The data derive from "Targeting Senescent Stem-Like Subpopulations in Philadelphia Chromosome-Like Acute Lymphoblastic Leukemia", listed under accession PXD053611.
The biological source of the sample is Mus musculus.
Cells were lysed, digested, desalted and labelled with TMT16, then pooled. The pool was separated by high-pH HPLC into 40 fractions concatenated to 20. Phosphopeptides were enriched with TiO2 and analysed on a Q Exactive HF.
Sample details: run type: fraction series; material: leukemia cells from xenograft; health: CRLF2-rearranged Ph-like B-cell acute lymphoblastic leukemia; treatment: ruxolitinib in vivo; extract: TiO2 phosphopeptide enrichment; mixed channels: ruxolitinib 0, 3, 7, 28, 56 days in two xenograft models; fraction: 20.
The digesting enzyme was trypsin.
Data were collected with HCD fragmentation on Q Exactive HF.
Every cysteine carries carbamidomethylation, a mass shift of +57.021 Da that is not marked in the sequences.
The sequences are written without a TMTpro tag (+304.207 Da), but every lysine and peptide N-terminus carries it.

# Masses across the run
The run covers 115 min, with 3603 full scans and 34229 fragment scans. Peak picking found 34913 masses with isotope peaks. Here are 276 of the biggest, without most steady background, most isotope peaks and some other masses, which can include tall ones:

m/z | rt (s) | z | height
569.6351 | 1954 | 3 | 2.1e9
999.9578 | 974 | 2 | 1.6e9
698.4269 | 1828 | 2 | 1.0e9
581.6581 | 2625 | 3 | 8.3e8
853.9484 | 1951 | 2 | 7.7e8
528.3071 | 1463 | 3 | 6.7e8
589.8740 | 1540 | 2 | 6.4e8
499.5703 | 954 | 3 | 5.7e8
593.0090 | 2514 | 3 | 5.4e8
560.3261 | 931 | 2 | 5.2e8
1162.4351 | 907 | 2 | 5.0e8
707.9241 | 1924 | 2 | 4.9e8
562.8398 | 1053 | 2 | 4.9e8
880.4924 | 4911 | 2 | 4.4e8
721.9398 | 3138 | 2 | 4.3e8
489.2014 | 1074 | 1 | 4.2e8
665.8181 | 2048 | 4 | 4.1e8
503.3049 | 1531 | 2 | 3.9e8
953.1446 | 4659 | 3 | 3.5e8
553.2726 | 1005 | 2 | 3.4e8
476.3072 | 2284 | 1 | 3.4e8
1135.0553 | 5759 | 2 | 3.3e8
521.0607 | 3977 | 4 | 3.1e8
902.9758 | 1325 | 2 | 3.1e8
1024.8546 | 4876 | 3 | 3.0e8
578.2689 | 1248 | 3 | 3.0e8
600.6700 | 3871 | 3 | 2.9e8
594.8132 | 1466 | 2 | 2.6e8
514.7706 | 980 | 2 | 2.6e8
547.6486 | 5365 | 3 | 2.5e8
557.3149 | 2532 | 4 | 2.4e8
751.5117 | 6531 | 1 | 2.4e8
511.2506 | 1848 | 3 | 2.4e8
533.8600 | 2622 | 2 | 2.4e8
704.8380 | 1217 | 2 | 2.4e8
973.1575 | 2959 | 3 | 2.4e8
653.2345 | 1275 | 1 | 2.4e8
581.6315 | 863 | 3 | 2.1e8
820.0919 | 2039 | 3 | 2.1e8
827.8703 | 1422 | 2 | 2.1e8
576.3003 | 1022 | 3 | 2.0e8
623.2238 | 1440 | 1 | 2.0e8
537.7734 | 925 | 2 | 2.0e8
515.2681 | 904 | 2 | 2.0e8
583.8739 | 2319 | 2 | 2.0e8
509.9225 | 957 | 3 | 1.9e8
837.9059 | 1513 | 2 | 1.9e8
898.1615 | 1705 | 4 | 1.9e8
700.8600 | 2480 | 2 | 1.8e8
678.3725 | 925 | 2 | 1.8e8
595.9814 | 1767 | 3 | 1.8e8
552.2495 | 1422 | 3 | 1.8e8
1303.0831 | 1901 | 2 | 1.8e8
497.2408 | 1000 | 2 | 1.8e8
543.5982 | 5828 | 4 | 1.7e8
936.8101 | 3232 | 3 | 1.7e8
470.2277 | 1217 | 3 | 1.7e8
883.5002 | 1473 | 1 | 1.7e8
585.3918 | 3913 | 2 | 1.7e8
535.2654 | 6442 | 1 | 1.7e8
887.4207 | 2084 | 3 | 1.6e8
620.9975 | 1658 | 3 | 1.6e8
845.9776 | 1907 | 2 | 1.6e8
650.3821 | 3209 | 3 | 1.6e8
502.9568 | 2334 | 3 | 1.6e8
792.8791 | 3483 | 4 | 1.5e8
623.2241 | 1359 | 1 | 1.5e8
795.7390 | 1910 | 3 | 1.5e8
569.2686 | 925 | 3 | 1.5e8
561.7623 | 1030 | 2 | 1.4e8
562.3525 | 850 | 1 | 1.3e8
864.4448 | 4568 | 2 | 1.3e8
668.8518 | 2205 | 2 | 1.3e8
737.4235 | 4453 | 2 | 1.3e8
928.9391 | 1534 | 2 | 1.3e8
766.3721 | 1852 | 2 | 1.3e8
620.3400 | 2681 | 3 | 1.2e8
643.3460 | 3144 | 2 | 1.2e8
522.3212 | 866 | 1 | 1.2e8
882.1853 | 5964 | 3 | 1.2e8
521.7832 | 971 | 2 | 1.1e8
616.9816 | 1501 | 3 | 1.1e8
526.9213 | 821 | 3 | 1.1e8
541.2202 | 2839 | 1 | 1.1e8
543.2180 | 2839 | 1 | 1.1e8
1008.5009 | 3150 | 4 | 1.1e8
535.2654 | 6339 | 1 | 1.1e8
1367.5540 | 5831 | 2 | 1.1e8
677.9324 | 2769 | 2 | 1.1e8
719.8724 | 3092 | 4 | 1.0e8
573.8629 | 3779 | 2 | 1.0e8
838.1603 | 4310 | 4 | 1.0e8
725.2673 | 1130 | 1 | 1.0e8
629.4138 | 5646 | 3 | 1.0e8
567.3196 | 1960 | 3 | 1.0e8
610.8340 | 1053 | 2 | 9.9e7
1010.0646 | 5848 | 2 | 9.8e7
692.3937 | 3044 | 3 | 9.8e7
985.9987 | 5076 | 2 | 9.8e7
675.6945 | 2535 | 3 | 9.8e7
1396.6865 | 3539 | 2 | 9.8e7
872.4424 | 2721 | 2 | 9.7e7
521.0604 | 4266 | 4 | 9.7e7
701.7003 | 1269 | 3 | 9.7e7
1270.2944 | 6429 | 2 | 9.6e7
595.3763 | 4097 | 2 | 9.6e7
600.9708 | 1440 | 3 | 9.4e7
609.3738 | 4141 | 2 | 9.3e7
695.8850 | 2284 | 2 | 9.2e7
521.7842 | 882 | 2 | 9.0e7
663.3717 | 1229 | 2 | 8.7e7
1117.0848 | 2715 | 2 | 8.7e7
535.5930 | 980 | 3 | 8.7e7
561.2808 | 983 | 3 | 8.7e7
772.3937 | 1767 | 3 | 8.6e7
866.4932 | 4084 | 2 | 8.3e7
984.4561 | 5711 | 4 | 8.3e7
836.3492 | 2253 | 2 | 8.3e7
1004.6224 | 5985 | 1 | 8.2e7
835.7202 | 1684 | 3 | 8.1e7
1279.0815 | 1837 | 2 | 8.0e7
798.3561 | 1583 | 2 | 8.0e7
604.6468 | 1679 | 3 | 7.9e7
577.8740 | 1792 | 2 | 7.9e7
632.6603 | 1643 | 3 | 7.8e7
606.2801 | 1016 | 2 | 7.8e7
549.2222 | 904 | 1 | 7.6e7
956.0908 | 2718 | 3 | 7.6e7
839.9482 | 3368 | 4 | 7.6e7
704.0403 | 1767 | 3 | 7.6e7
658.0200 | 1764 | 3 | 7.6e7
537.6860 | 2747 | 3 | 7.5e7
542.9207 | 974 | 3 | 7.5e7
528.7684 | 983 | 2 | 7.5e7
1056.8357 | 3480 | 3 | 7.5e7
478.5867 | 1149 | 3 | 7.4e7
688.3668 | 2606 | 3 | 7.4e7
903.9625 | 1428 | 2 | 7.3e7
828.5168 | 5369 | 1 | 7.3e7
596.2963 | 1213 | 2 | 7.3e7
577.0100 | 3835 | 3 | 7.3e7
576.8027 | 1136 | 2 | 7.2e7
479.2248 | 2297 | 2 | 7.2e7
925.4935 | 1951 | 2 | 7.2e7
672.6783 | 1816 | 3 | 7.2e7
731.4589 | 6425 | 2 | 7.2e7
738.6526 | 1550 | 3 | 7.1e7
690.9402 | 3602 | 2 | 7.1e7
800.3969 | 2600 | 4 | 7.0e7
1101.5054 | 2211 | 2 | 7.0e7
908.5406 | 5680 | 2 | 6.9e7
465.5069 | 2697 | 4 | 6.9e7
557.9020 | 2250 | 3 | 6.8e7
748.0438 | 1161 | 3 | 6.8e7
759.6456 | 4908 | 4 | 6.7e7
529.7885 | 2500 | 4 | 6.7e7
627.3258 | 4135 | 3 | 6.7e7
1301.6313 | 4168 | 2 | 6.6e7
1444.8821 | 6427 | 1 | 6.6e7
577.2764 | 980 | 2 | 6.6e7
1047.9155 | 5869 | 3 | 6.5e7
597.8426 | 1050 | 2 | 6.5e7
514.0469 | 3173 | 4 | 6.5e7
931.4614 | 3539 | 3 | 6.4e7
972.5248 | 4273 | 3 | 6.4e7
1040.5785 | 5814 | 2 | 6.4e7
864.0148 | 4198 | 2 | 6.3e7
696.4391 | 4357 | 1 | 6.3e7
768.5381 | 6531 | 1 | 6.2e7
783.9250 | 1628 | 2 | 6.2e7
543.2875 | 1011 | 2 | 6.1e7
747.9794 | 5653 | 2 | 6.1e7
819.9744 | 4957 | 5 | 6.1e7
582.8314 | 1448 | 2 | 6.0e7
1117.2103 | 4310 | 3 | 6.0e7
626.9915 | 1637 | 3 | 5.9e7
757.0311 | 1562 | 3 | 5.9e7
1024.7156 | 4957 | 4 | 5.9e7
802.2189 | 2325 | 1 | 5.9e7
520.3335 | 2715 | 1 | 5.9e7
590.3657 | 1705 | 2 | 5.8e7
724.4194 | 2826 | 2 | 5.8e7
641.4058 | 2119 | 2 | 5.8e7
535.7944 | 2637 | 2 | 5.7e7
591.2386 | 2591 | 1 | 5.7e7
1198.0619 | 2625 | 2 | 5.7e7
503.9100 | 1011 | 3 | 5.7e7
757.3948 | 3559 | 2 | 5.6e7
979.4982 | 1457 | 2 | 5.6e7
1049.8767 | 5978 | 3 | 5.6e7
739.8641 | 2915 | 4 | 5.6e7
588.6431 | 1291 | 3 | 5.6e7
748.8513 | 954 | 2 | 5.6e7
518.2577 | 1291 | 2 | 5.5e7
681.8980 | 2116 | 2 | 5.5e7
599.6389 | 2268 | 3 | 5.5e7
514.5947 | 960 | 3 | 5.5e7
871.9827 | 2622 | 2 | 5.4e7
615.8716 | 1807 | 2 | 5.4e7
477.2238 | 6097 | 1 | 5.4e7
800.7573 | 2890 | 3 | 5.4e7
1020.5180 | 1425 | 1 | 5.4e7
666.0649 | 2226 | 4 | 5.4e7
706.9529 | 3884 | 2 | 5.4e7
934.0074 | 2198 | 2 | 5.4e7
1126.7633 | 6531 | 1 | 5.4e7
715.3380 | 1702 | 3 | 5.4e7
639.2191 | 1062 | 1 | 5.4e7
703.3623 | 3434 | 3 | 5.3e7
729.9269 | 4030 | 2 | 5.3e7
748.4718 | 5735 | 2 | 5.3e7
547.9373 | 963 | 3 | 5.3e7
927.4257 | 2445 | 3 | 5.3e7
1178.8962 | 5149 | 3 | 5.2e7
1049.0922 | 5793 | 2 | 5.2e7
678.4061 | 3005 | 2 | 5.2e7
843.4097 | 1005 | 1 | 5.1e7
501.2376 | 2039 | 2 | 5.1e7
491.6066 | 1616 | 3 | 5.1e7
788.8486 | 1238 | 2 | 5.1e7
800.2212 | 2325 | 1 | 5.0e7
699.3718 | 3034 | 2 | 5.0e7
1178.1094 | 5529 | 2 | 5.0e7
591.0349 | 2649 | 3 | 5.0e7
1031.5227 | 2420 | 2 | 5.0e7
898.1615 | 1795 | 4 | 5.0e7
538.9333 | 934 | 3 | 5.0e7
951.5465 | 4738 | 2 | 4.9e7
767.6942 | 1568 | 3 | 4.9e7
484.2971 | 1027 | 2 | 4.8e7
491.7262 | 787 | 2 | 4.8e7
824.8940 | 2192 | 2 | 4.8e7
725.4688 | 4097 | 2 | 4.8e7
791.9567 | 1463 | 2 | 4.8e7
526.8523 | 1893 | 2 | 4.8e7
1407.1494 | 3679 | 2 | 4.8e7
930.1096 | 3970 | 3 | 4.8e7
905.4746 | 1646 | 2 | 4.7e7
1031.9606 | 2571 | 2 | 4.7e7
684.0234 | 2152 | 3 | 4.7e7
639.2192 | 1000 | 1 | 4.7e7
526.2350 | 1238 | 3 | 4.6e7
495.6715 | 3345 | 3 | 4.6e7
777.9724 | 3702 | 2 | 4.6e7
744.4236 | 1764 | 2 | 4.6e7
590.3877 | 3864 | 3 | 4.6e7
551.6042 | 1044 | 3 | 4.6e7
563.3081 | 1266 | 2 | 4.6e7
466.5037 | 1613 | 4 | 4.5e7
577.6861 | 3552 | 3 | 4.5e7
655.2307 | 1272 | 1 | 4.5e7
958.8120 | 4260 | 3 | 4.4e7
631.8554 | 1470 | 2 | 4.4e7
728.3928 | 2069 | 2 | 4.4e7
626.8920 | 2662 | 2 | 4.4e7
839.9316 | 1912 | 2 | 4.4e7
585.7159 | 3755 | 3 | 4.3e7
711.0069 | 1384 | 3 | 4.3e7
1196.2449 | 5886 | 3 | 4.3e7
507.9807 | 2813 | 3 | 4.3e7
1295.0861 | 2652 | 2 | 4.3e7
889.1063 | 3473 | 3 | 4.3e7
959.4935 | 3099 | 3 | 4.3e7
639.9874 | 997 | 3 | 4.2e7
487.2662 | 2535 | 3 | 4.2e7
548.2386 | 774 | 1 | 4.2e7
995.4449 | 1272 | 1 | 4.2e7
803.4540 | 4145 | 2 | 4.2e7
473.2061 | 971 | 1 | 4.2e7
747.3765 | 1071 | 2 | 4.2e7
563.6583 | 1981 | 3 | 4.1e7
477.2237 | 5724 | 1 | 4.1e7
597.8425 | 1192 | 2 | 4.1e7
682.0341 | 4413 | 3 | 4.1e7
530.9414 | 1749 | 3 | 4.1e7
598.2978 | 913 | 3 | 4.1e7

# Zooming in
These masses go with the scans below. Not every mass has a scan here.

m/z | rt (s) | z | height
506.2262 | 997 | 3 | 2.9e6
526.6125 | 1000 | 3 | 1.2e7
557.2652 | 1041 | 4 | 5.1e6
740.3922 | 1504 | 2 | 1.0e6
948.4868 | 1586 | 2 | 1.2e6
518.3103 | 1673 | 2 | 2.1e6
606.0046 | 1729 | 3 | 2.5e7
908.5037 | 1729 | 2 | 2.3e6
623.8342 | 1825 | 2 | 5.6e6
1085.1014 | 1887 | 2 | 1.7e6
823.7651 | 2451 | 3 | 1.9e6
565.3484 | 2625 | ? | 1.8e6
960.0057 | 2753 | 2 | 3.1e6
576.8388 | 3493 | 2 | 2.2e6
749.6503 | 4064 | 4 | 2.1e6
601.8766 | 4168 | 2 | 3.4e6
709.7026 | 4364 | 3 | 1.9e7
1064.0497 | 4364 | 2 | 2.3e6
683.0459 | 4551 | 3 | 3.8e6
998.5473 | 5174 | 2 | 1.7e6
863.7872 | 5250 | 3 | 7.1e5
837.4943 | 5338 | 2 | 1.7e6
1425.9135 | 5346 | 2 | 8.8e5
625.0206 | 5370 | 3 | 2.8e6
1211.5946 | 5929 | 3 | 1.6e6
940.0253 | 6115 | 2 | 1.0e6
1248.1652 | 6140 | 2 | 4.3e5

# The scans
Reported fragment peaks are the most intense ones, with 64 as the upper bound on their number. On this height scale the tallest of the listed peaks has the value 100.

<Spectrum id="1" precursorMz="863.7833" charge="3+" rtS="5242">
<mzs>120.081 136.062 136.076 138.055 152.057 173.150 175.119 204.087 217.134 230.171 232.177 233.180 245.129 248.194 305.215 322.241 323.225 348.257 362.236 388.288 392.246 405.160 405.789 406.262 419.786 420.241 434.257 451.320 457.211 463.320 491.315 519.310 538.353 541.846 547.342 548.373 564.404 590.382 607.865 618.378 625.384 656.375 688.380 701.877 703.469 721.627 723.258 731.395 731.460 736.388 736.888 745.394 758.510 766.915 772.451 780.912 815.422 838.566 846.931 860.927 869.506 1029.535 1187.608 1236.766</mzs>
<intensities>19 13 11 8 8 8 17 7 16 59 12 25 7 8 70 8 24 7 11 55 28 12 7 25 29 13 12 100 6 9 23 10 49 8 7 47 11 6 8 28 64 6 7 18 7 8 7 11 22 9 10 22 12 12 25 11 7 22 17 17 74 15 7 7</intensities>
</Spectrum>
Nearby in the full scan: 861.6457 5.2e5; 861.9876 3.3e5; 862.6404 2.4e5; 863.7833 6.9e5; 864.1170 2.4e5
Likeliest peptide: TKPFCCSACPFSSK, probability 0.90
Marked peaks:
mz,ion
451.320,y1
869.506,y5
305.215,tag ion
625.384,y3
538.353,y2
419.786,b2++
772.451,y4
406.262,b1
838.566,b2
745.394,b7++
120.081,immonium F
701.877,b6++
860.927,b9++
217.134,int(PF-CO)
1029.535,y6
405.160,int(PFC)
780.912,b8++
736.888,b7-H2O++ iso1
736.388,b7-H2O++
541.846,b4++
1187.608,y8
245.129,int(PF)
723.258,int(PFCCSA)

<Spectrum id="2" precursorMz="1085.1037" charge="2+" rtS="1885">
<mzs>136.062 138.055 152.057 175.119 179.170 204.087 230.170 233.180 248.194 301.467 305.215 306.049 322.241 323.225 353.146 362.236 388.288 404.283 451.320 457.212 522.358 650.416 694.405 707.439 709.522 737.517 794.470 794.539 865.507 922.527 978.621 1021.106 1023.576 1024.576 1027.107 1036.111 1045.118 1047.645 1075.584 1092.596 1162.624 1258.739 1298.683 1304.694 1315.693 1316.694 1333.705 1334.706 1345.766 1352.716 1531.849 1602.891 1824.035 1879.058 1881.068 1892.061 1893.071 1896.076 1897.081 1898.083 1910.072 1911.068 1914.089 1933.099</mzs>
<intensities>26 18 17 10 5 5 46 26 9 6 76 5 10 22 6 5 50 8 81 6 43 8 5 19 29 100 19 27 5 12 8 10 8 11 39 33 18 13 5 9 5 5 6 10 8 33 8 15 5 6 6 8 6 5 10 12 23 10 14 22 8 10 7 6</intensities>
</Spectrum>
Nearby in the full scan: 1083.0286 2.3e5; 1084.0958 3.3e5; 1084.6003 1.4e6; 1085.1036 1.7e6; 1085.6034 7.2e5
Likeliest peptide: KGPSS(+79.97)TGASGQAK isolated at M+1, probability 0.95
Marked peaks:
mz,ion
737.517,b1
451.320,y1
305.215,tag ion
522.358,y2
709.522,a1
794.539,b2
707.439,y4
794.470,y5
1334.706,y12-H3PO4 iso1
1047.645,b5-H3PO4
922.527,y7
1024.576,y8 iso1
1092.596,y9-H3PO4
1333.705,y12-H3PO4
978.621,b4
650.416,y3
1023.576,y8
865.507,y6
1075.584,prec-H2O++

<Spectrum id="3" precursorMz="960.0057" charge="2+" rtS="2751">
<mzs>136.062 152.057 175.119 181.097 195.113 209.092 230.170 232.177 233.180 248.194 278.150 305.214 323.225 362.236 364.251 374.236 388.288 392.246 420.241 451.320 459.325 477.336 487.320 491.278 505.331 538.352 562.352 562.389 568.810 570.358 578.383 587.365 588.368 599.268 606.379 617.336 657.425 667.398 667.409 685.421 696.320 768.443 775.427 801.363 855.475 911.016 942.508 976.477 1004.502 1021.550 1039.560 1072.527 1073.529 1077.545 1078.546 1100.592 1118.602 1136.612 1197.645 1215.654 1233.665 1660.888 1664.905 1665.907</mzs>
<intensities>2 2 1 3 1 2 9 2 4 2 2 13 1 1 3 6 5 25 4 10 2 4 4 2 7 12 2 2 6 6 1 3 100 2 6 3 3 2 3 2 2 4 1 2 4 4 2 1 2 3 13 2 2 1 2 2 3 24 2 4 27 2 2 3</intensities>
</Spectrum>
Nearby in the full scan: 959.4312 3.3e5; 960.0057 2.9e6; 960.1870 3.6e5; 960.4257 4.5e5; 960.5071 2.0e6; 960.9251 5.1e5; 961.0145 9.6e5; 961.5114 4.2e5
Likeliest peptide: SLT(+79.97)PPPSSTESK, probability 0.99
Marked peaks:
mz,ion
588.368,b3-H3PO4
1233.665,y9
392.246,b1
1136.612,y8
1039.560,y7
305.214,tag ion
538.352,y2
451.320,y1
505.331,b2
568.810,y8++
477.336,a2
768.443,y4
487.320,b2-H2O
911.016,prec-H3PO4++
1215.654,y9-H2O
855.475,y5
1118.602,y8-H2O
364.251,a1
617.336,y9++
1021.550,y7-H2O
942.508,y6
667.398,y3
685.421,b4-H3PO4
599.268,int(PPSSTE)
195.113,int(PP)

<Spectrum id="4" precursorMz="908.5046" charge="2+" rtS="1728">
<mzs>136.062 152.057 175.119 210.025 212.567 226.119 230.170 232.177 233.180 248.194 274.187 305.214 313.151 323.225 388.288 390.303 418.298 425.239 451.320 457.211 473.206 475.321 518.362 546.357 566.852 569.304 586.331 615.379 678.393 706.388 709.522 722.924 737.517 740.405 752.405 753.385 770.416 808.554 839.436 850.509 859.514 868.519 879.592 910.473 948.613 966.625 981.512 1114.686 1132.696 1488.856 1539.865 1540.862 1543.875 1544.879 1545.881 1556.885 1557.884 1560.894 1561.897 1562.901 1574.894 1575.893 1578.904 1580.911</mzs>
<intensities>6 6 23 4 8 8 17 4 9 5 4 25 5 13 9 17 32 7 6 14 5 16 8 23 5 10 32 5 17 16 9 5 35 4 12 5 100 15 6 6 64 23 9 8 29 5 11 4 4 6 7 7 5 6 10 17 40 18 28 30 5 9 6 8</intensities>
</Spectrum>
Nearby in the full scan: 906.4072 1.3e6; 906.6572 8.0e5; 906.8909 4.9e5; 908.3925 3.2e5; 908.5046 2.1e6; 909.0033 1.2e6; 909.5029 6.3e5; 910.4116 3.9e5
Likeliest peptide: KAAS(+79.97)PSPQSVR, probability 0.85; alternatively KAASPS(+79.97)PQSVR, probability 0.10
Marked peaks for the leading candidate:
mz,ion
770.416,y7
859.514,prec-H3PO4++
737.517,b1
586.331,y5
948.613,b4-H3PO4
305.214,tag ion
175.119,y1
808.554,b2
752.405,y7-H2O
981.512,y10-H3PO4
569.304,y5-NH3
709.522,a1
879.592,b3
226.119,int(PQ)
910.473,y9-H3PO4
839.436,y8-H3PO4
615.379,b7-H3PO4++
566.852,b6-H3PO4++
722.924,b9-H3PO4++
313.151,int(SPQ)
753.385,y7-NH3
1132.696,b6-H3PO4
274.187,y2

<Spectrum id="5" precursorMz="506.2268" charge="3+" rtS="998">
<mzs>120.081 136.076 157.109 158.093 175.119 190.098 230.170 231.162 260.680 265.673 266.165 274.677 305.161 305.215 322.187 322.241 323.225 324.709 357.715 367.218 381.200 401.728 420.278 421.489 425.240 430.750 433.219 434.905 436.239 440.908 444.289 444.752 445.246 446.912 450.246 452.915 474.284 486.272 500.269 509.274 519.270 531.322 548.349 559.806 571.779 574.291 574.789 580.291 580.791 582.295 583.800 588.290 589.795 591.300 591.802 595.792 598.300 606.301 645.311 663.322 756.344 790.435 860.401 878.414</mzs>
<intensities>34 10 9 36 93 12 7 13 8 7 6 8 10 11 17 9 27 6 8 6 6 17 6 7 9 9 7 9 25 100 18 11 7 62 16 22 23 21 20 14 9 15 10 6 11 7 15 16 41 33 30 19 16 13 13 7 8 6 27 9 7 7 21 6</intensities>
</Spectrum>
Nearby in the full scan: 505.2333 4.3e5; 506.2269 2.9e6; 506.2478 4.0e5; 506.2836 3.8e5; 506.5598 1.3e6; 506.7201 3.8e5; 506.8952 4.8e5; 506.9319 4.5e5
Likeliest peptide: RSQGS(+79.97)S(+79.97)QFR, probability 0.80; alternatively RS(+79.97)QGSS(+79.97)QFR, probability 0.20
Marked peaks for the leading candidate:
mz,ion
175.119,y1
158.093,y1-NH3
120.081,immonium F
401.728,b5-H3PO4++
322.187,y2
450.246,y3
531.322,b2-NH3
231.162,b1++
305.215,tag ion
548.349,b2
305.161,y2-NH3
519.270,y4-H3PO4
157.109,y1-H2O
274.677,b2++
265.673,b2-H2O++
433.219,y3-NH3
367.218,b4++
266.165,b2-NH3++

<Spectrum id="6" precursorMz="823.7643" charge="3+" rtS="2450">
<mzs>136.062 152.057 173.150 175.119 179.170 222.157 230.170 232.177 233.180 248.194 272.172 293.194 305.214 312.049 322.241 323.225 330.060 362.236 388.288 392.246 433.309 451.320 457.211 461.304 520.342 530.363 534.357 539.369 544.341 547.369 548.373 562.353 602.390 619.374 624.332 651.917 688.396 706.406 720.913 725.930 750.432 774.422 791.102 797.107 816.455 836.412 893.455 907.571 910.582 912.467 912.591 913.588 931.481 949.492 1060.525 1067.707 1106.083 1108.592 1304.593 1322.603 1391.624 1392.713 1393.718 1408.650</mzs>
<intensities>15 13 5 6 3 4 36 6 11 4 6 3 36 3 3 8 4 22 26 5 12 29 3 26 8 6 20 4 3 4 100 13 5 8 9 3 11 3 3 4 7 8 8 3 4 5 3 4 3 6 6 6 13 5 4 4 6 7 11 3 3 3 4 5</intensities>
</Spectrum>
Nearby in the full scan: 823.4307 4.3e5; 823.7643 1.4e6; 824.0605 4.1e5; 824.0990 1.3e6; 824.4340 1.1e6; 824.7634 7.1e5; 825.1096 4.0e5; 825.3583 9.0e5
Likeliest peptide: GVTGS(+79.97)QDEEDSKPK, probability 0.99
Marked peaks:
mz,ion
548.373,y2
305.214,tag ion
451.320,y1
461.304,b2
362.236,b1
534.357,y4++
931.481,b7-H3PO4
562.353,b3
433.309,a2
1304.593,b10-H3PO4
688.396,b5-H3PO4
520.342,int(SK)
791.102,prec-H3PO4+++
619.374,b4
530.363,y2-H2O
912.467,b12-H3PO4++
816.455,b6-H3PO4
1060.525,b8-H3PO4
1067.707,y4
720.913,y7++
1391.624,b11-H3PO4
544.341,b3-H2O

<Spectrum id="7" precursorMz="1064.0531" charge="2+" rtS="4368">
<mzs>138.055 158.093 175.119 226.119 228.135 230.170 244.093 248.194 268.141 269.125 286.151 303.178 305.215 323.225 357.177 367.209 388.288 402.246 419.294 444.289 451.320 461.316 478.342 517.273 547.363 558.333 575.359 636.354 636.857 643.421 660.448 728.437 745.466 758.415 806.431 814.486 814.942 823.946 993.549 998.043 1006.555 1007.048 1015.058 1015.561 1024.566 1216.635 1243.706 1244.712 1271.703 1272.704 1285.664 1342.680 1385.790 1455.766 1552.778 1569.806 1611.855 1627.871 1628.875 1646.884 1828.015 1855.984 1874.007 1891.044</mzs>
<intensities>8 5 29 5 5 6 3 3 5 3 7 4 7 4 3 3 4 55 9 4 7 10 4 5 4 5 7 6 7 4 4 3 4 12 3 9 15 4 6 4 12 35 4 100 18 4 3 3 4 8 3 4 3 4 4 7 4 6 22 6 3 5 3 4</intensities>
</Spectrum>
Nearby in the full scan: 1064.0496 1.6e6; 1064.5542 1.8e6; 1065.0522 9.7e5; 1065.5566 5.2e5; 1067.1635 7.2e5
Likeliest peptide: RNLGS(+79.97)INTELQDVQR, probability 0.85; alternatively RNLGSINT(+79.97)ELQDVQR, probability 0.15
Marked peaks for the leading candidate:
mz,ion
402.246,y3
175.119,y1
758.415,y6
461.316,b1
814.486,b5-H3PO4
636.857,b9-H3PO4++ iso1
305.215,tag ion
286.151,y2-NH3
575.359,b2
1627.871,b12-H3PO4
636.354,b9-H3PO4++
558.333,b2-NH3
517.273,y4
158.093,y1-NH3
303.178,y2
547.363,a2
1015.058,prec-H3PO4++
660.448,a3
1271.703,b9-H3PO4
745.466,b4
728.437,b4-NH3
357.177,int(LQD)

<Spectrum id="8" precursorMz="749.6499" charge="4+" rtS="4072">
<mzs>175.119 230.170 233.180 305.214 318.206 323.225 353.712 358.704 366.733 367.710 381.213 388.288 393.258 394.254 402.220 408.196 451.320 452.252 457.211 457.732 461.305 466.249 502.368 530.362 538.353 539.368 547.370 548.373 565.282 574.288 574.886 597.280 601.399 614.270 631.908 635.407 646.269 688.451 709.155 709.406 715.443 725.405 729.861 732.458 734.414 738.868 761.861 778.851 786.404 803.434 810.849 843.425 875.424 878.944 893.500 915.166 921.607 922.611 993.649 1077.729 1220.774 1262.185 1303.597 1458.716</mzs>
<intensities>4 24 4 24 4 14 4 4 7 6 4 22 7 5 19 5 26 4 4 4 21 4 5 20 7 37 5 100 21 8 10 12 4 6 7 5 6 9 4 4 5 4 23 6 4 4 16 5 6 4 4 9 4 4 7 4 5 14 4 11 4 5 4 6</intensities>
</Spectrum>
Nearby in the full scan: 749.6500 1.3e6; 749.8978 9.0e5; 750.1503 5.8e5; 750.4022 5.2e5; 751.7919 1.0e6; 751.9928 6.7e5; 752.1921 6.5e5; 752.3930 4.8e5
Likeliest peptide: GRSES(+79.97)QM(+15.99)DITDINAPKPK, probability 0.95
Marked peaks:
mz,ion
548.373,y2
539.368,y4++
451.320,y1
305.214,tag ion
530.362,y2-H2O
402.220,b5-H3PO4++
761.861,b11-H3PO4++
597.280,b8-H3PO4++
1077.729,y4
574.886,y5++
688.451,y7++
631.908,y6++
646.269,b8++
367.710,b4++
715.443,int(NAPK)
601.399,int(APK)
466.249,b6-H3PO4++
810.849,b11++
875.424,b13-H3PO4++
358.704,b4-H2O++
734.414,b4
803.434,b5-H3PO4

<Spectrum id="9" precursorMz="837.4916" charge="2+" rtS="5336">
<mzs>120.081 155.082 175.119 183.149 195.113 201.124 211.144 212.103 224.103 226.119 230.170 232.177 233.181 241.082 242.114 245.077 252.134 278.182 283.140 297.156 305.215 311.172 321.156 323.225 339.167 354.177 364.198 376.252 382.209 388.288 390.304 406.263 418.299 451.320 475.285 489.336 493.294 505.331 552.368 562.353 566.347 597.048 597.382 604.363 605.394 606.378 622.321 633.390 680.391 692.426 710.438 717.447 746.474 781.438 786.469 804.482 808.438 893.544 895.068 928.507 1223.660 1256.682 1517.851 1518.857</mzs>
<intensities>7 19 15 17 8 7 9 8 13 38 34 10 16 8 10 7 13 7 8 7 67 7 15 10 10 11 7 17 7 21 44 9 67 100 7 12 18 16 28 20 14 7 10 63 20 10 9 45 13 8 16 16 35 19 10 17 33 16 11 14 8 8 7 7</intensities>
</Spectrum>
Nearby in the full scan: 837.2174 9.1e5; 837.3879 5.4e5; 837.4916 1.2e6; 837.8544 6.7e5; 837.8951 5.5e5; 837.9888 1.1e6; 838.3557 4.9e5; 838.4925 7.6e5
Likeliest peptide: ISGALFTNDK, probability 0.99
Marked peaks:
mz,ion
451.320,y1
418.299,b1
305.215,tag ion
633.390,b4
390.304,a1
746.474,b5
562.353,b3
605.394,a4
781.438,y4
505.331,b2
893.544,b6
566.347,y2
928.507,y5
680.391,y3
1223.660,b9
1256.682,y9
120.081,immonium F

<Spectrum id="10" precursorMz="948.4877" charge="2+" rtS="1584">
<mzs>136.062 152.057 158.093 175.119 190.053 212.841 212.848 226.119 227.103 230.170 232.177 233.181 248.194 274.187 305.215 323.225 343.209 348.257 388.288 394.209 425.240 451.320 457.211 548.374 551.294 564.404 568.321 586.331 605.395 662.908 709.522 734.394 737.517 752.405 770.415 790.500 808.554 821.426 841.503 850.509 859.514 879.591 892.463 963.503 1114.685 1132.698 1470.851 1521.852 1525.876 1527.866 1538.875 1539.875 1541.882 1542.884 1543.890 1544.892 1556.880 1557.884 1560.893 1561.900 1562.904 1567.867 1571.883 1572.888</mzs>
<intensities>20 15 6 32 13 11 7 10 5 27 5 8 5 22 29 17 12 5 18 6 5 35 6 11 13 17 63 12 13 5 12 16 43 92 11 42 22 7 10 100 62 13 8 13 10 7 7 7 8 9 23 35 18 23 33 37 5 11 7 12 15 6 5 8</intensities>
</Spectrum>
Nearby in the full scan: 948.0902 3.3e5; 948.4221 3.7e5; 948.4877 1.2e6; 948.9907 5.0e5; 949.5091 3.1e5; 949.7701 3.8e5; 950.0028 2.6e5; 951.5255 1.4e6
Against scan 4, the neutral mass is about 79.97 Da heavier. Shared peaks include that scan's b1, b2, b3, y1 and y2.
Likeliest peptide: KAAS(+79.97)PSPQS(+79.97)VR, probability 0.80; alternatively KAASPS(+79.97)PQS(+79.97)VR, probability 0.15; alternatively KAAS(+79.97)PS(+79.97)PQSVR, probability 0.05
Marked peaks for the leading candidate:
mz,ion
752.405,y7-H3PO4
568.321,y5-H3PO4
737.517,b1
175.119,y1
305.215,tag ion
808.554,b2
274.187,y2
879.591,b3
709.522,a1
343.209,y3-H3PO4
1132.698,b6-H3PO4
158.093,y1-NH3

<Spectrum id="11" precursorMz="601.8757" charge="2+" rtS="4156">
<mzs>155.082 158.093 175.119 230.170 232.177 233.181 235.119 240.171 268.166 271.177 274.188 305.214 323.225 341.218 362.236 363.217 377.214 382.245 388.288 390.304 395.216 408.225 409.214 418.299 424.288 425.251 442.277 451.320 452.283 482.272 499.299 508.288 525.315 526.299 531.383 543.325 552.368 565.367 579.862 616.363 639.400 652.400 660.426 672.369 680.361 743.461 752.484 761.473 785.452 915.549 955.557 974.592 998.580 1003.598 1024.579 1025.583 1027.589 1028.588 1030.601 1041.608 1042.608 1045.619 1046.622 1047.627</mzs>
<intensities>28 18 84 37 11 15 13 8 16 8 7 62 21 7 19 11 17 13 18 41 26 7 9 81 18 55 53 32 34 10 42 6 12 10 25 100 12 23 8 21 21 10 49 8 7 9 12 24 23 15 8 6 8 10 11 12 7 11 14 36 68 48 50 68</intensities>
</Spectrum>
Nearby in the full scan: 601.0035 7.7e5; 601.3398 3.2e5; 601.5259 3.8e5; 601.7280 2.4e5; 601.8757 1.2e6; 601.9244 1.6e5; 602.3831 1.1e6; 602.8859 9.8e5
Likeliest peptide: IIETPGIR, probability 0.99
Marked peaks:
mz,ion
543.325,y5
175.119,y1
418.299,b1
305.214,tag ion
425.251,y4-NH3
442.277,y4
660.426,b3
390.304,a1
531.383,b2
761.473,b4
785.452,y7
158.093,y1-NH3
268.166,int(PGI)
915.549,b6
525.315,y5-H2O
526.299,y5-NH3
743.461,b4-H2O
672.369,y6
271.177,y2-NH3

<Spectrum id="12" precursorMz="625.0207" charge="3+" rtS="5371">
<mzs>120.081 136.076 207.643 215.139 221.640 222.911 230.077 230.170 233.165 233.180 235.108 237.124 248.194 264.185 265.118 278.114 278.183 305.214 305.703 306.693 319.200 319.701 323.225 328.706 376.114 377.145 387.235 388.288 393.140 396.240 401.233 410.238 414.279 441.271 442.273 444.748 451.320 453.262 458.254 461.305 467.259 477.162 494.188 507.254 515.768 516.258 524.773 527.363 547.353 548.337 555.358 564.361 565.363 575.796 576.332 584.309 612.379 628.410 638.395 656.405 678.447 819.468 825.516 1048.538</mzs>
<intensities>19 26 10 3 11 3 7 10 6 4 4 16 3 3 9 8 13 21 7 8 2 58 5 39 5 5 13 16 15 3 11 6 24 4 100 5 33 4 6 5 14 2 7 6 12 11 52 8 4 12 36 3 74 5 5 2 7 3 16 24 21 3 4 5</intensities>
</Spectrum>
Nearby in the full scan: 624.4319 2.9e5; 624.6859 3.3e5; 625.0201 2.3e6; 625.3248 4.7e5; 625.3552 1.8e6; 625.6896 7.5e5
Likeliest peptide: HLTYNDFINK, probability 0.99
Marked peaks:
mz,ion
442.273,b1
565.363,y2
319.701,b3-H2O++
524.773,b6++
328.706,b3++
555.358,b2
451.320,y1
136.076,immonium Y
414.279,a1
656.405,b3
305.214,tag ion
678.447,y3
120.081,immonium F
638.395,b3-H2O
237.124,int(TY-CO)
393.140,int(YND)
467.259,b5++
278.183,b2++
548.337,y2-NH3
515.768,b6-H2O++
221.640,b1++
401.233,b4-H2O++
516.258,b6-NH3++
265.118,int(TY)
527.363,a2
278.114,int(YN)
230.077,int(ND)
494.188,int(TYND)
458.254,b5-H2O++
410.238,b4++
1048.538,b6
377.145,int(NDF)
825.516,y4
547.353,y2-H2O
819.468,b4
628.410,a3
215.139,int(LT)

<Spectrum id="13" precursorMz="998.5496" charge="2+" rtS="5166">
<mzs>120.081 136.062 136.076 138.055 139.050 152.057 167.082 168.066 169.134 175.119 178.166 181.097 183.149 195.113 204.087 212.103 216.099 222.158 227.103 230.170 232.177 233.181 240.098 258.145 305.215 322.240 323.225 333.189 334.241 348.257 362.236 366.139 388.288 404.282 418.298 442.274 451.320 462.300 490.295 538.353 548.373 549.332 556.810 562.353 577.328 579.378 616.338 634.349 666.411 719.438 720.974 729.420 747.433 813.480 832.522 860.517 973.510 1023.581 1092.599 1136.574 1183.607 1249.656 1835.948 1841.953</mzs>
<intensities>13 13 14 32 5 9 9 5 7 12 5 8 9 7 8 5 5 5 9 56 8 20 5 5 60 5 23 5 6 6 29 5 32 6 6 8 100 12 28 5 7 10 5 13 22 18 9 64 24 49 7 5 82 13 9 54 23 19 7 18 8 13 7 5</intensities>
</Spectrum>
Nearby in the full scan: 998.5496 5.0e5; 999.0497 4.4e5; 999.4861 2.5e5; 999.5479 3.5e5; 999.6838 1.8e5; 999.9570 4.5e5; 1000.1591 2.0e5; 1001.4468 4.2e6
Likeliest peptide: GQSGIIYCFSQK, probability 0.99
Marked peaks:
mz,ion
451.320,y1
747.433,b5
634.349,b4
305.215,tag ion
860.517,b6
719.438,a5
362.236,b1
490.295,b2
666.411,y3
973.510,y5
577.328,b3
1023.581,b7
1136.574,y6
579.378,y2
136.076,immonium Y
813.480,y4
120.081,immonium F
1249.656,y7
562.353,y2-NH3
462.300,a2
549.332,a3
832.522,a6
616.338,b4-H2O
1183.607,b8
334.241,a1
258.145,int(SGI)
216.099,int(QS)
729.420,b5-H2O

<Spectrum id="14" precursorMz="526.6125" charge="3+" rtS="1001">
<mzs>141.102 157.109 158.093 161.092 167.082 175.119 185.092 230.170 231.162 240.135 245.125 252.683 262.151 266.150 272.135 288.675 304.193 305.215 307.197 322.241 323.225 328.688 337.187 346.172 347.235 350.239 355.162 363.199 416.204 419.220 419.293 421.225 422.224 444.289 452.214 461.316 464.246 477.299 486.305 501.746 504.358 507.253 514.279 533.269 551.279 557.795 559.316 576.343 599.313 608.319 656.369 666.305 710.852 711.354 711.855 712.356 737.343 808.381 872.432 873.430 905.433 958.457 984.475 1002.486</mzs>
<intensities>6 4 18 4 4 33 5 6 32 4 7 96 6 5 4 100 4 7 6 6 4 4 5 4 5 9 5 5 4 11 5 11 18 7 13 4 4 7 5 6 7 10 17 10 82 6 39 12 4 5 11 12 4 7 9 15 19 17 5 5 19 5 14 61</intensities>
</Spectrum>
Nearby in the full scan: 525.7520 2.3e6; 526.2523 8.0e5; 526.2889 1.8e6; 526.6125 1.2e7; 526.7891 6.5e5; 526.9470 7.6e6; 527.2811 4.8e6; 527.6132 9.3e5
Likeliest peptide: RDPPAADSTTSR, probability 0.99
Marked peaks:
mz,ion
288.675,b2++
551.279,y5
1002.486,y10
559.316,b2-NH3
175.119,y1
231.162,b1++
737.343,y7
905.433,y9
158.093,y1-NH3
514.279,b7++
808.381,y8
984.475,y10-H2O
452.214,int(PPAAD)
666.305,y6
576.343,b2
656.369,b3-NH3
533.269,y5-H2O
305.215,tag ion
245.125,y2-NH3
501.746,y10++
557.795,b8++
262.151,y2
337.187,int(PPAA)
355.162,int(PAAD)
266.150,int(PPA)
363.199,y3
608.319,b9++
346.172,y3-NH3
599.313,b9-H2O++
464.246,y4
157.109,y1-H2O
461.316,b1
240.135,int(PAA)
328.688,b3-NH3++

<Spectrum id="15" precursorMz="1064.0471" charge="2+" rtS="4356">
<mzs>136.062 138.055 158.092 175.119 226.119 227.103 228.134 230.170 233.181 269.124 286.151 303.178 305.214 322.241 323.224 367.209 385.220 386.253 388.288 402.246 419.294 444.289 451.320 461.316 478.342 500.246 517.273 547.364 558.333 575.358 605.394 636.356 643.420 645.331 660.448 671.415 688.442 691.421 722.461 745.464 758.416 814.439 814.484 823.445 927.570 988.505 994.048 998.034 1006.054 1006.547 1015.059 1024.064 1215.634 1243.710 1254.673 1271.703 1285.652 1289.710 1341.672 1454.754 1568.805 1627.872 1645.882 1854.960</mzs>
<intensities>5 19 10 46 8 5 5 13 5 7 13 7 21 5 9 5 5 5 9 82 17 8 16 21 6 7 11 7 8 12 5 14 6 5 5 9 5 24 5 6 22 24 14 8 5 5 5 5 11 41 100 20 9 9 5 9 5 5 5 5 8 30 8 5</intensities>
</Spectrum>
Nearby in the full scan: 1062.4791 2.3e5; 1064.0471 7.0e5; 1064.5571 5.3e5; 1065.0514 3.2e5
The same precursor as scan 7 and at about the same time. Shared peaks include scan 7's b1, b2, b4, y1, y2, y3, y4 and y6.
Likeliest peptide: RNLGS(+79.97)INTELQDVQR, probability 0.99
Marked peaks:
mz,ion
1015.059,prec-H3PO4++
402.246,y3
175.119,y1
1627.872,b12-H3PO4
814.439,b12-H3PO4++
758.416,y6
305.214,tag ion
461.316,b1
814.484,b5-H3PO4
636.356,b9-H3PO4++
286.151,y2-NH3
575.358,b2
517.273,y4
158.092,y1-NH3
1271.703,b9-H3PO4
1215.634,y10
671.415,b3-NH3
558.333,b2-NH3
1568.805,y14-H3PO4
303.178,y2
500.246,y4-NH3
547.364,a2
745.464,b4
228.134,int(NL)
1341.672,y12-H3PO4
385.220,y3-NH3
660.448,a3
1454.754,y13-H3PO4
988.505,y8
927.570,b6-H3PO4
645.331,y5
688.442,b3

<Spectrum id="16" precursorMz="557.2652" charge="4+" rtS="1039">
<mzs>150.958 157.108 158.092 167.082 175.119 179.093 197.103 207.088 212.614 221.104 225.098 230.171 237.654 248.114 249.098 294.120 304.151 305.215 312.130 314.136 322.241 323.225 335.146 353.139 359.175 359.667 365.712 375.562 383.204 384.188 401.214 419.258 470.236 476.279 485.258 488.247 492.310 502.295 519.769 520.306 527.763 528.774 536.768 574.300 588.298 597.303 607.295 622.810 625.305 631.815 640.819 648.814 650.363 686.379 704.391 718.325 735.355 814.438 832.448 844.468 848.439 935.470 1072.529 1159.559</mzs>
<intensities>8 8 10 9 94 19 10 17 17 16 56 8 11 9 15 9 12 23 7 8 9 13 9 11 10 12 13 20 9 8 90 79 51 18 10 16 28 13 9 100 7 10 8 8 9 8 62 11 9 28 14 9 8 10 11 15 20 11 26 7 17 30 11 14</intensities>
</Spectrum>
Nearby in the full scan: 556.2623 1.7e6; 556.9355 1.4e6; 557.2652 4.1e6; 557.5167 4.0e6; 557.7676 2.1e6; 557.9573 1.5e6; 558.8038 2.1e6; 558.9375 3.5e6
Likeliest peptide: NTPSQHSHSIQHS(+79.97)PER, probability 0.99
Marked peaks:
mz,ion
520.306,b2
175.119,y1
401.214,y3
419.258,b1
607.295,y5-H3PO4
225.098,int(HS)
470.236,y4-H3PO4
935.470,y8-H3PO4
631.815,b9-H2O++
492.310,a2
832.448,b5
305.215,tag ion
735.355,y6-H3PO4
207.088,int(HS-H2O)
848.439,y7-H3PO4
640.819,b9++
1159.559,y10-H3PO4
502.295,b2-H2O
304.151,y5-H3PO4++
353.139,y5++
704.391,b4
814.438,b5-H2O
1072.529,y9-H3PO4
528.774,b7++
158.092,y1-NH3
197.103,int(HS-CO)
485.258,b6++
686.379,b4-H2O
383.204,y3-H2O
294.120,int(SHS-H2O)
519.769,b7-H2O++
648.814,y11-H3PO4++
588.298,b8-H2O++
157.108,y1-H2O
536.768,y9-H3PO4++
597.303,b8++
384.188,y3-NH3
312.130,int(SHS)

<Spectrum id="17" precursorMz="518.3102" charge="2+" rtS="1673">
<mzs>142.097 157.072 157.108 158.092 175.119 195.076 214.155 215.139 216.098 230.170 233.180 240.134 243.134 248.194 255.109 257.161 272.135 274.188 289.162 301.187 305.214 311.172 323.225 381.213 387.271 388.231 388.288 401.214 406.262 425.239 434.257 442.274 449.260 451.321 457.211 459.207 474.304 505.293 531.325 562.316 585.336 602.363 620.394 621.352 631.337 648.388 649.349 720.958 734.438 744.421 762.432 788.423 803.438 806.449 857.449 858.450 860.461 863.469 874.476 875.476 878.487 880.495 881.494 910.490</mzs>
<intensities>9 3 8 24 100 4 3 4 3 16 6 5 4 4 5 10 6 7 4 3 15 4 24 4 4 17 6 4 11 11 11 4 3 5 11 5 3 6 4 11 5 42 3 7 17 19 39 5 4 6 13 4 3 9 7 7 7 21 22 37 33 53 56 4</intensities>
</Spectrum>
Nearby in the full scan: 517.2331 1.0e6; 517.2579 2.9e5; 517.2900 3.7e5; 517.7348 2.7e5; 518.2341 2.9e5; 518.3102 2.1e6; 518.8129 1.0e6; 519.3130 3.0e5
Likeliest peptide: EAGSIVR, probability 0.99
Marked peaks:
mz,ion
175.119,y1
602.363,y6
649.349,b4
158.092,y1-NH3
631.337,b4-H2O
305.214,tag ion
762.432,b5
434.257,b1
562.316,b3
406.262,a1
257.161,y2-NH3
157.108,y1-H2O
621.352,a4
274.188,y2
744.421,b5-H2O
505.293,b2
585.336,y6-NH3
734.438,a5
531.325,y5
387.271,y3
474.304,y4
216.098,int(AGS)

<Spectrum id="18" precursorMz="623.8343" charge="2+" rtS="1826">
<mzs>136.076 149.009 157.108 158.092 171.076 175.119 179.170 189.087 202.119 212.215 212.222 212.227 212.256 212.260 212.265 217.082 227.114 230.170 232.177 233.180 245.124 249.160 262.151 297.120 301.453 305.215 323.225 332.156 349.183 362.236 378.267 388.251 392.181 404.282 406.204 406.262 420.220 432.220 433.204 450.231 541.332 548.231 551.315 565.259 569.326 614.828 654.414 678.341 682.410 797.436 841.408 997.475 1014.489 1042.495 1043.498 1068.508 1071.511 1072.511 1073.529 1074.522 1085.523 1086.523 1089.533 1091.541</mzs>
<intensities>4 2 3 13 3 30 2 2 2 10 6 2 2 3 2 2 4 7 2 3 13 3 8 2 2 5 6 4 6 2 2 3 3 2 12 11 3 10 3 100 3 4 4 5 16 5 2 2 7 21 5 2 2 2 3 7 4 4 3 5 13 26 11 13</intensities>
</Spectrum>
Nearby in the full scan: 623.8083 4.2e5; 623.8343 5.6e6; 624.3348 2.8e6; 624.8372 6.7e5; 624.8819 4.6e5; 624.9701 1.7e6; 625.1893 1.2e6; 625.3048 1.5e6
Likeliest peptide: TYLDTSSR, probability 0.99
Marked peaks:
mz,ion
450.231,y4
175.119,y1
797.436,b4
569.326,b2
158.092,y1-NH3
245.124,y2-NH3
406.262,b1
432.220,y4-H2O
262.151,y2
682.410,b3
349.183,y3
614.828,prec-H2O++
841.408,y7
305.215,tag ion
565.259,y5
332.156,y3-NH3
136.076,immonium Y
548.231,y5-NH3
551.315,b2-H2O
433.204,y4-NH3
392.181,int(YLD)
541.332,a2
171.076,int(TS-H2O)
157.108,y1-H2O
654.414,a3
378.267,a1
189.087,int(TS)
217.082,int(DT)
678.341,y6

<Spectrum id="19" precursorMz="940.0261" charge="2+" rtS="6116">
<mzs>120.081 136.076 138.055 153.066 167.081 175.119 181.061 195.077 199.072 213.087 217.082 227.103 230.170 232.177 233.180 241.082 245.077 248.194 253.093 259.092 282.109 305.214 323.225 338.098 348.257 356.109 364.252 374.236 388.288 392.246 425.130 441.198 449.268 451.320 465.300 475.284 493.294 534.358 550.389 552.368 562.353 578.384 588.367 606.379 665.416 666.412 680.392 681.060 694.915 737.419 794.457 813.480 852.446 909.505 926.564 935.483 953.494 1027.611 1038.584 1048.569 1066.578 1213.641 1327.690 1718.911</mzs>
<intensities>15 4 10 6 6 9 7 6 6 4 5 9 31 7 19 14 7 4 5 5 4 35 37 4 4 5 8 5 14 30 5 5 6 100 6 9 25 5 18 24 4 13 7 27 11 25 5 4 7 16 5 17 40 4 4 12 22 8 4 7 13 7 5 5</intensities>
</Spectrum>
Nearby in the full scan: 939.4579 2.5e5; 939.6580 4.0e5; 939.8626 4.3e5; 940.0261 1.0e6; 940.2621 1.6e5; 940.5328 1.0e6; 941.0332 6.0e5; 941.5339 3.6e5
Likeliest peptide: STLMDTLFNTK, probability 0.99
Marked peaks:
mz,ion
451.320,y1
852.446,b5
305.214,tag ion
392.246,b1
606.379,b3
666.412,y3
493.294,b2
552.368,y2
953.494,b6
813.480,y4
737.419,b4
120.081,immonium F
578.384,a3
1066.578,b7
935.483,b6-H2O
475.284,b2-H2O
364.252,a1
1027.611,y6
588.367,b3-H2O
1048.569,b7-H2O
1213.641,b8
199.072,int(DT-H2O)
465.300,a2
1327.690,b9
217.082,int(DT)
534.358,y2-H2O
1038.584,a7
926.564,y5

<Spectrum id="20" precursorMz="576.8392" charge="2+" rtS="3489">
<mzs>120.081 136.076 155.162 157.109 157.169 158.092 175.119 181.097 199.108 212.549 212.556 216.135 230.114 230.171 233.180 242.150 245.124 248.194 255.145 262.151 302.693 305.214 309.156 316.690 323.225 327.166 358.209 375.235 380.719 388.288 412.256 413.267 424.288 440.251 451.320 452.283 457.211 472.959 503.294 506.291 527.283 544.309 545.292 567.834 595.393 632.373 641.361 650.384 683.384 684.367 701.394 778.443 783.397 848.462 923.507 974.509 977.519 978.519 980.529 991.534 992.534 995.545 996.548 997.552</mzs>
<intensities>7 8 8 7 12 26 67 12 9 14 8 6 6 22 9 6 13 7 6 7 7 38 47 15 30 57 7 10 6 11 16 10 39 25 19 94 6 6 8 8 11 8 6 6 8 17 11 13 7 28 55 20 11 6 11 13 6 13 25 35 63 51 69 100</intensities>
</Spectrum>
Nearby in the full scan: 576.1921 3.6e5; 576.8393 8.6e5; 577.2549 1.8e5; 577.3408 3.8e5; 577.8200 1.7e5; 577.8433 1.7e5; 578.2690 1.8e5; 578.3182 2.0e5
Likeliest peptide: FPTQLSR, probability 0.99
Marked peaks:
mz,ion
452.283,b1
175.119,y1
327.166,int(PTQ)
701.394,y6
309.156,int(PTQ-H2O)
424.288,a1
305.214,tag ion
684.367,y6-NH3
158.092,y1-NH3
440.251,int(PTQL)
778.443,b4
632.373,b3-H2O
650.384,b3
245.124,y2-NH3
527.283,int(PTQLS)
375.235,y3
503.294,y4
683.384,y6-H2O
262.151,y2
157.109,y1-H2O
120.081,immonium F
358.209,y3-NH3
567.834,prec-H2O++

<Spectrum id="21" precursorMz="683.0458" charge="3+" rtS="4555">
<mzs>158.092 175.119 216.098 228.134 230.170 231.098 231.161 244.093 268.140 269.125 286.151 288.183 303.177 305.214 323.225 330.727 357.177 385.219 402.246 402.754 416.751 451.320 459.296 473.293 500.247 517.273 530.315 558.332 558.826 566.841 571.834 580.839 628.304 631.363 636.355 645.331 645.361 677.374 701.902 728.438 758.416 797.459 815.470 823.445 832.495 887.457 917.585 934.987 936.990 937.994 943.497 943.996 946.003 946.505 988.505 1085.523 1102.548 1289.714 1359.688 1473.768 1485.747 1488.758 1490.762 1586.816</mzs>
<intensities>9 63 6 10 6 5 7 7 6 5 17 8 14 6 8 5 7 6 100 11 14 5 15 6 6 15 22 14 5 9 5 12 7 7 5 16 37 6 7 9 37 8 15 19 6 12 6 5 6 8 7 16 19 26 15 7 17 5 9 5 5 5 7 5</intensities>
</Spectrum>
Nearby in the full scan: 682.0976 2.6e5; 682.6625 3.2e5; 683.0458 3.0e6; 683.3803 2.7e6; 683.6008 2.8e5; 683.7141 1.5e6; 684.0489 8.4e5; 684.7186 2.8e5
Compared with scan 15, the neutral mass is about 79.96 Da lighter. Shared peaks include scan 15's y1, y2, y3, y4, y5, y6 and y8.
Likeliest peptide: RNLGSINTELQDVQR, probability 0.99
Marked peaks:
mz,ion
402.246,y3
175.119,y1
645.361,b9++
758.416,y6
530.315,b7++
823.445,b12++
286.151,y2-NH3
1102.548,y9
645.331,y5
517.273,y4
988.505,y8
815.470,b5-NH3
416.751,b5++
558.332,b2-NH3
303.177,y2
580.839,b8++
887.457,y7
228.134,int(NL)
158.092,y1-NH3
1359.688,y12
728.438,b4-NH3
288.183,b2++
628.304,y5-NH3
701.902,b10++
231.161,b1++
357.177,int(LQD)
1085.523,y9-NH3
244.093,int(QD)
216.098,int(NT)
832.495,b5
473.293,b6++
385.219,y3-NH3
677.374,prec-NH3+++
500.247,y4-NH3
305.214,tag ion
636.355,b9-H2O++
1586.816,y14
1289.714,b9
571.834,b8-H2O++
231.098,int(TE)

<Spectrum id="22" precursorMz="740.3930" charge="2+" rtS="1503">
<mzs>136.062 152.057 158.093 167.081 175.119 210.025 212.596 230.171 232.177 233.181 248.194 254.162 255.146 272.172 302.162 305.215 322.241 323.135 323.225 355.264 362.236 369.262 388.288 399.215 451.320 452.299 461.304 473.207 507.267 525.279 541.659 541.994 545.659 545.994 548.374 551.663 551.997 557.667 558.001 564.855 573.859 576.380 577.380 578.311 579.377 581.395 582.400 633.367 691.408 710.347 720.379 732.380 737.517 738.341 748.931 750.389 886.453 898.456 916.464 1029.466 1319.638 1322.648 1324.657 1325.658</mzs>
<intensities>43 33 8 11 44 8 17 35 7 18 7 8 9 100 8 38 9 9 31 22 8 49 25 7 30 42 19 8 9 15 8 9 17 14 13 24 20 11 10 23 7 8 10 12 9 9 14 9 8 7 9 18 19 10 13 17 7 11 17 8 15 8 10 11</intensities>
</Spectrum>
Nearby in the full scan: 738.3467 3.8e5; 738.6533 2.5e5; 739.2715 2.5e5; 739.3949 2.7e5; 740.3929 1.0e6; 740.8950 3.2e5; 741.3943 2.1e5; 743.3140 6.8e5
Likeliest peptide: GSECYQK, probability 0.90
Marked peaks:
mz,ion
305.215,tag ion
451.320,y1
578.311,b3
738.341,b4
579.377,y2
362.236,b1
1029.466,b6
710.347,a4

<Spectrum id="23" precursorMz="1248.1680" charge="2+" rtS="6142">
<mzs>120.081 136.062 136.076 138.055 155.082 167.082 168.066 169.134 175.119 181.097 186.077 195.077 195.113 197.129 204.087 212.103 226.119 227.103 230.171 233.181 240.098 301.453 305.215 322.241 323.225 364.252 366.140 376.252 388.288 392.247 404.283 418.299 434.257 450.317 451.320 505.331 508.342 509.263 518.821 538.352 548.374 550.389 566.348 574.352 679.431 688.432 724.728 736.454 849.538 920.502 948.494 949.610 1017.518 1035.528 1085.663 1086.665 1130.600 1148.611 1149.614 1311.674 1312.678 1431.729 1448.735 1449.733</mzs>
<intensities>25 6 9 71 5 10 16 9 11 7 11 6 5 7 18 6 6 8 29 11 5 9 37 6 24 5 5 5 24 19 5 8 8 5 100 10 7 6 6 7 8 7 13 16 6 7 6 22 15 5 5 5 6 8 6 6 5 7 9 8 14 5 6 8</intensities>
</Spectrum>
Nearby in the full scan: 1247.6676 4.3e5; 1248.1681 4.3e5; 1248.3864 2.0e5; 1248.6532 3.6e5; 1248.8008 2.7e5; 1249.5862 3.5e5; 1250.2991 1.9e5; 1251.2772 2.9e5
Likeliest peptide: SLS(+79.97)TSGESLYHVLGLDK isolated at M+1, probability 0.75; alternatively SLST(+79.97)SGESLYHVLGLDK isolated at M+1, probability 0.10; alternatively something unlisted, probability 0.15
Marked peaks for the leading candidate:
mz,ion
451.320,y1
305.215,tag ion
736.454,y4
392.247,b1
574.352,b3-H3PO4
849.538,y5
1312.678,b10-H3PO4 iso1
566.348,y2
505.331,b2
1149.614,b9-H3PO4 iso1
136.076,immonium Y
1449.733,b11-H3PO4 iso1
1035.528,b8-H3PO4
1311.674,b10-H3PO4
1148.611,b9-H3PO4
1448.735,b11-H3PO4
1086.665,y7 iso1
679.431,y3
1085.663,y7
948.494,b7-H3PO4
364.252,a1

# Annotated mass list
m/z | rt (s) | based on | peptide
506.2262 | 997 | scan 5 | RSQGS(+79.97)S(+79.97)QFR (site uncertain)
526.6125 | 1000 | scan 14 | RDPPAADSTTSR
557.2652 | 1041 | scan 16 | NTPSQHSHSIQHS(+79.97)PER
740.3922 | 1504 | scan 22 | GSECYQK
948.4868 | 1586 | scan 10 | KAAS(+79.97)PSPQS(+79.97)VR (site uncertain)
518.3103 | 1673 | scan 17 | EAGSIVR
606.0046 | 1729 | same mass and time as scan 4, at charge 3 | KAAS(+79.97)PSPQSVR (site uncertain)
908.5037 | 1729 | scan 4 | KAAS(+79.97)PSPQSVR (site uncertain)
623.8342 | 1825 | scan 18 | TYLDTSSR
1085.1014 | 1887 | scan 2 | KGPSS(+79.97)TGASGQAK isolated at M+1
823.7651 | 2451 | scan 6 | GVTGS(+79.97)QDEEDSKPK
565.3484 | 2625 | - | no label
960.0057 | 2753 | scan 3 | SLT(+79.97)PPPSSTESK
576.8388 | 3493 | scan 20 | FPTQLSR
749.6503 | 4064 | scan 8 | GRSES(+79.97)QM(+15.99)DITDINAPKPK
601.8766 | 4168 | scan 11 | IIETPGIR
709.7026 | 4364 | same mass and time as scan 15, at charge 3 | RNLGS(+79.97)INTELQDVQR
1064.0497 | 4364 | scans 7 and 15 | RNLGS(+79.97)INTELQDVQR
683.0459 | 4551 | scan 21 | RNLGSINTELQDVQR
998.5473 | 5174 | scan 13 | GQSGIIYCFSQK
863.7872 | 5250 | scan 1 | TKPFCCSACPFSSK
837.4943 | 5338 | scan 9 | ISGALFTNDK
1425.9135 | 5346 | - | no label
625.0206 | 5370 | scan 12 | HLTYNDFINK
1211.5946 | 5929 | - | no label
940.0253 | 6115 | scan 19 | STLMDTLFNTK
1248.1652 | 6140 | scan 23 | SLS(+79.97)TSGESLYHVLGLDK isolated at M+1 (site uncertain)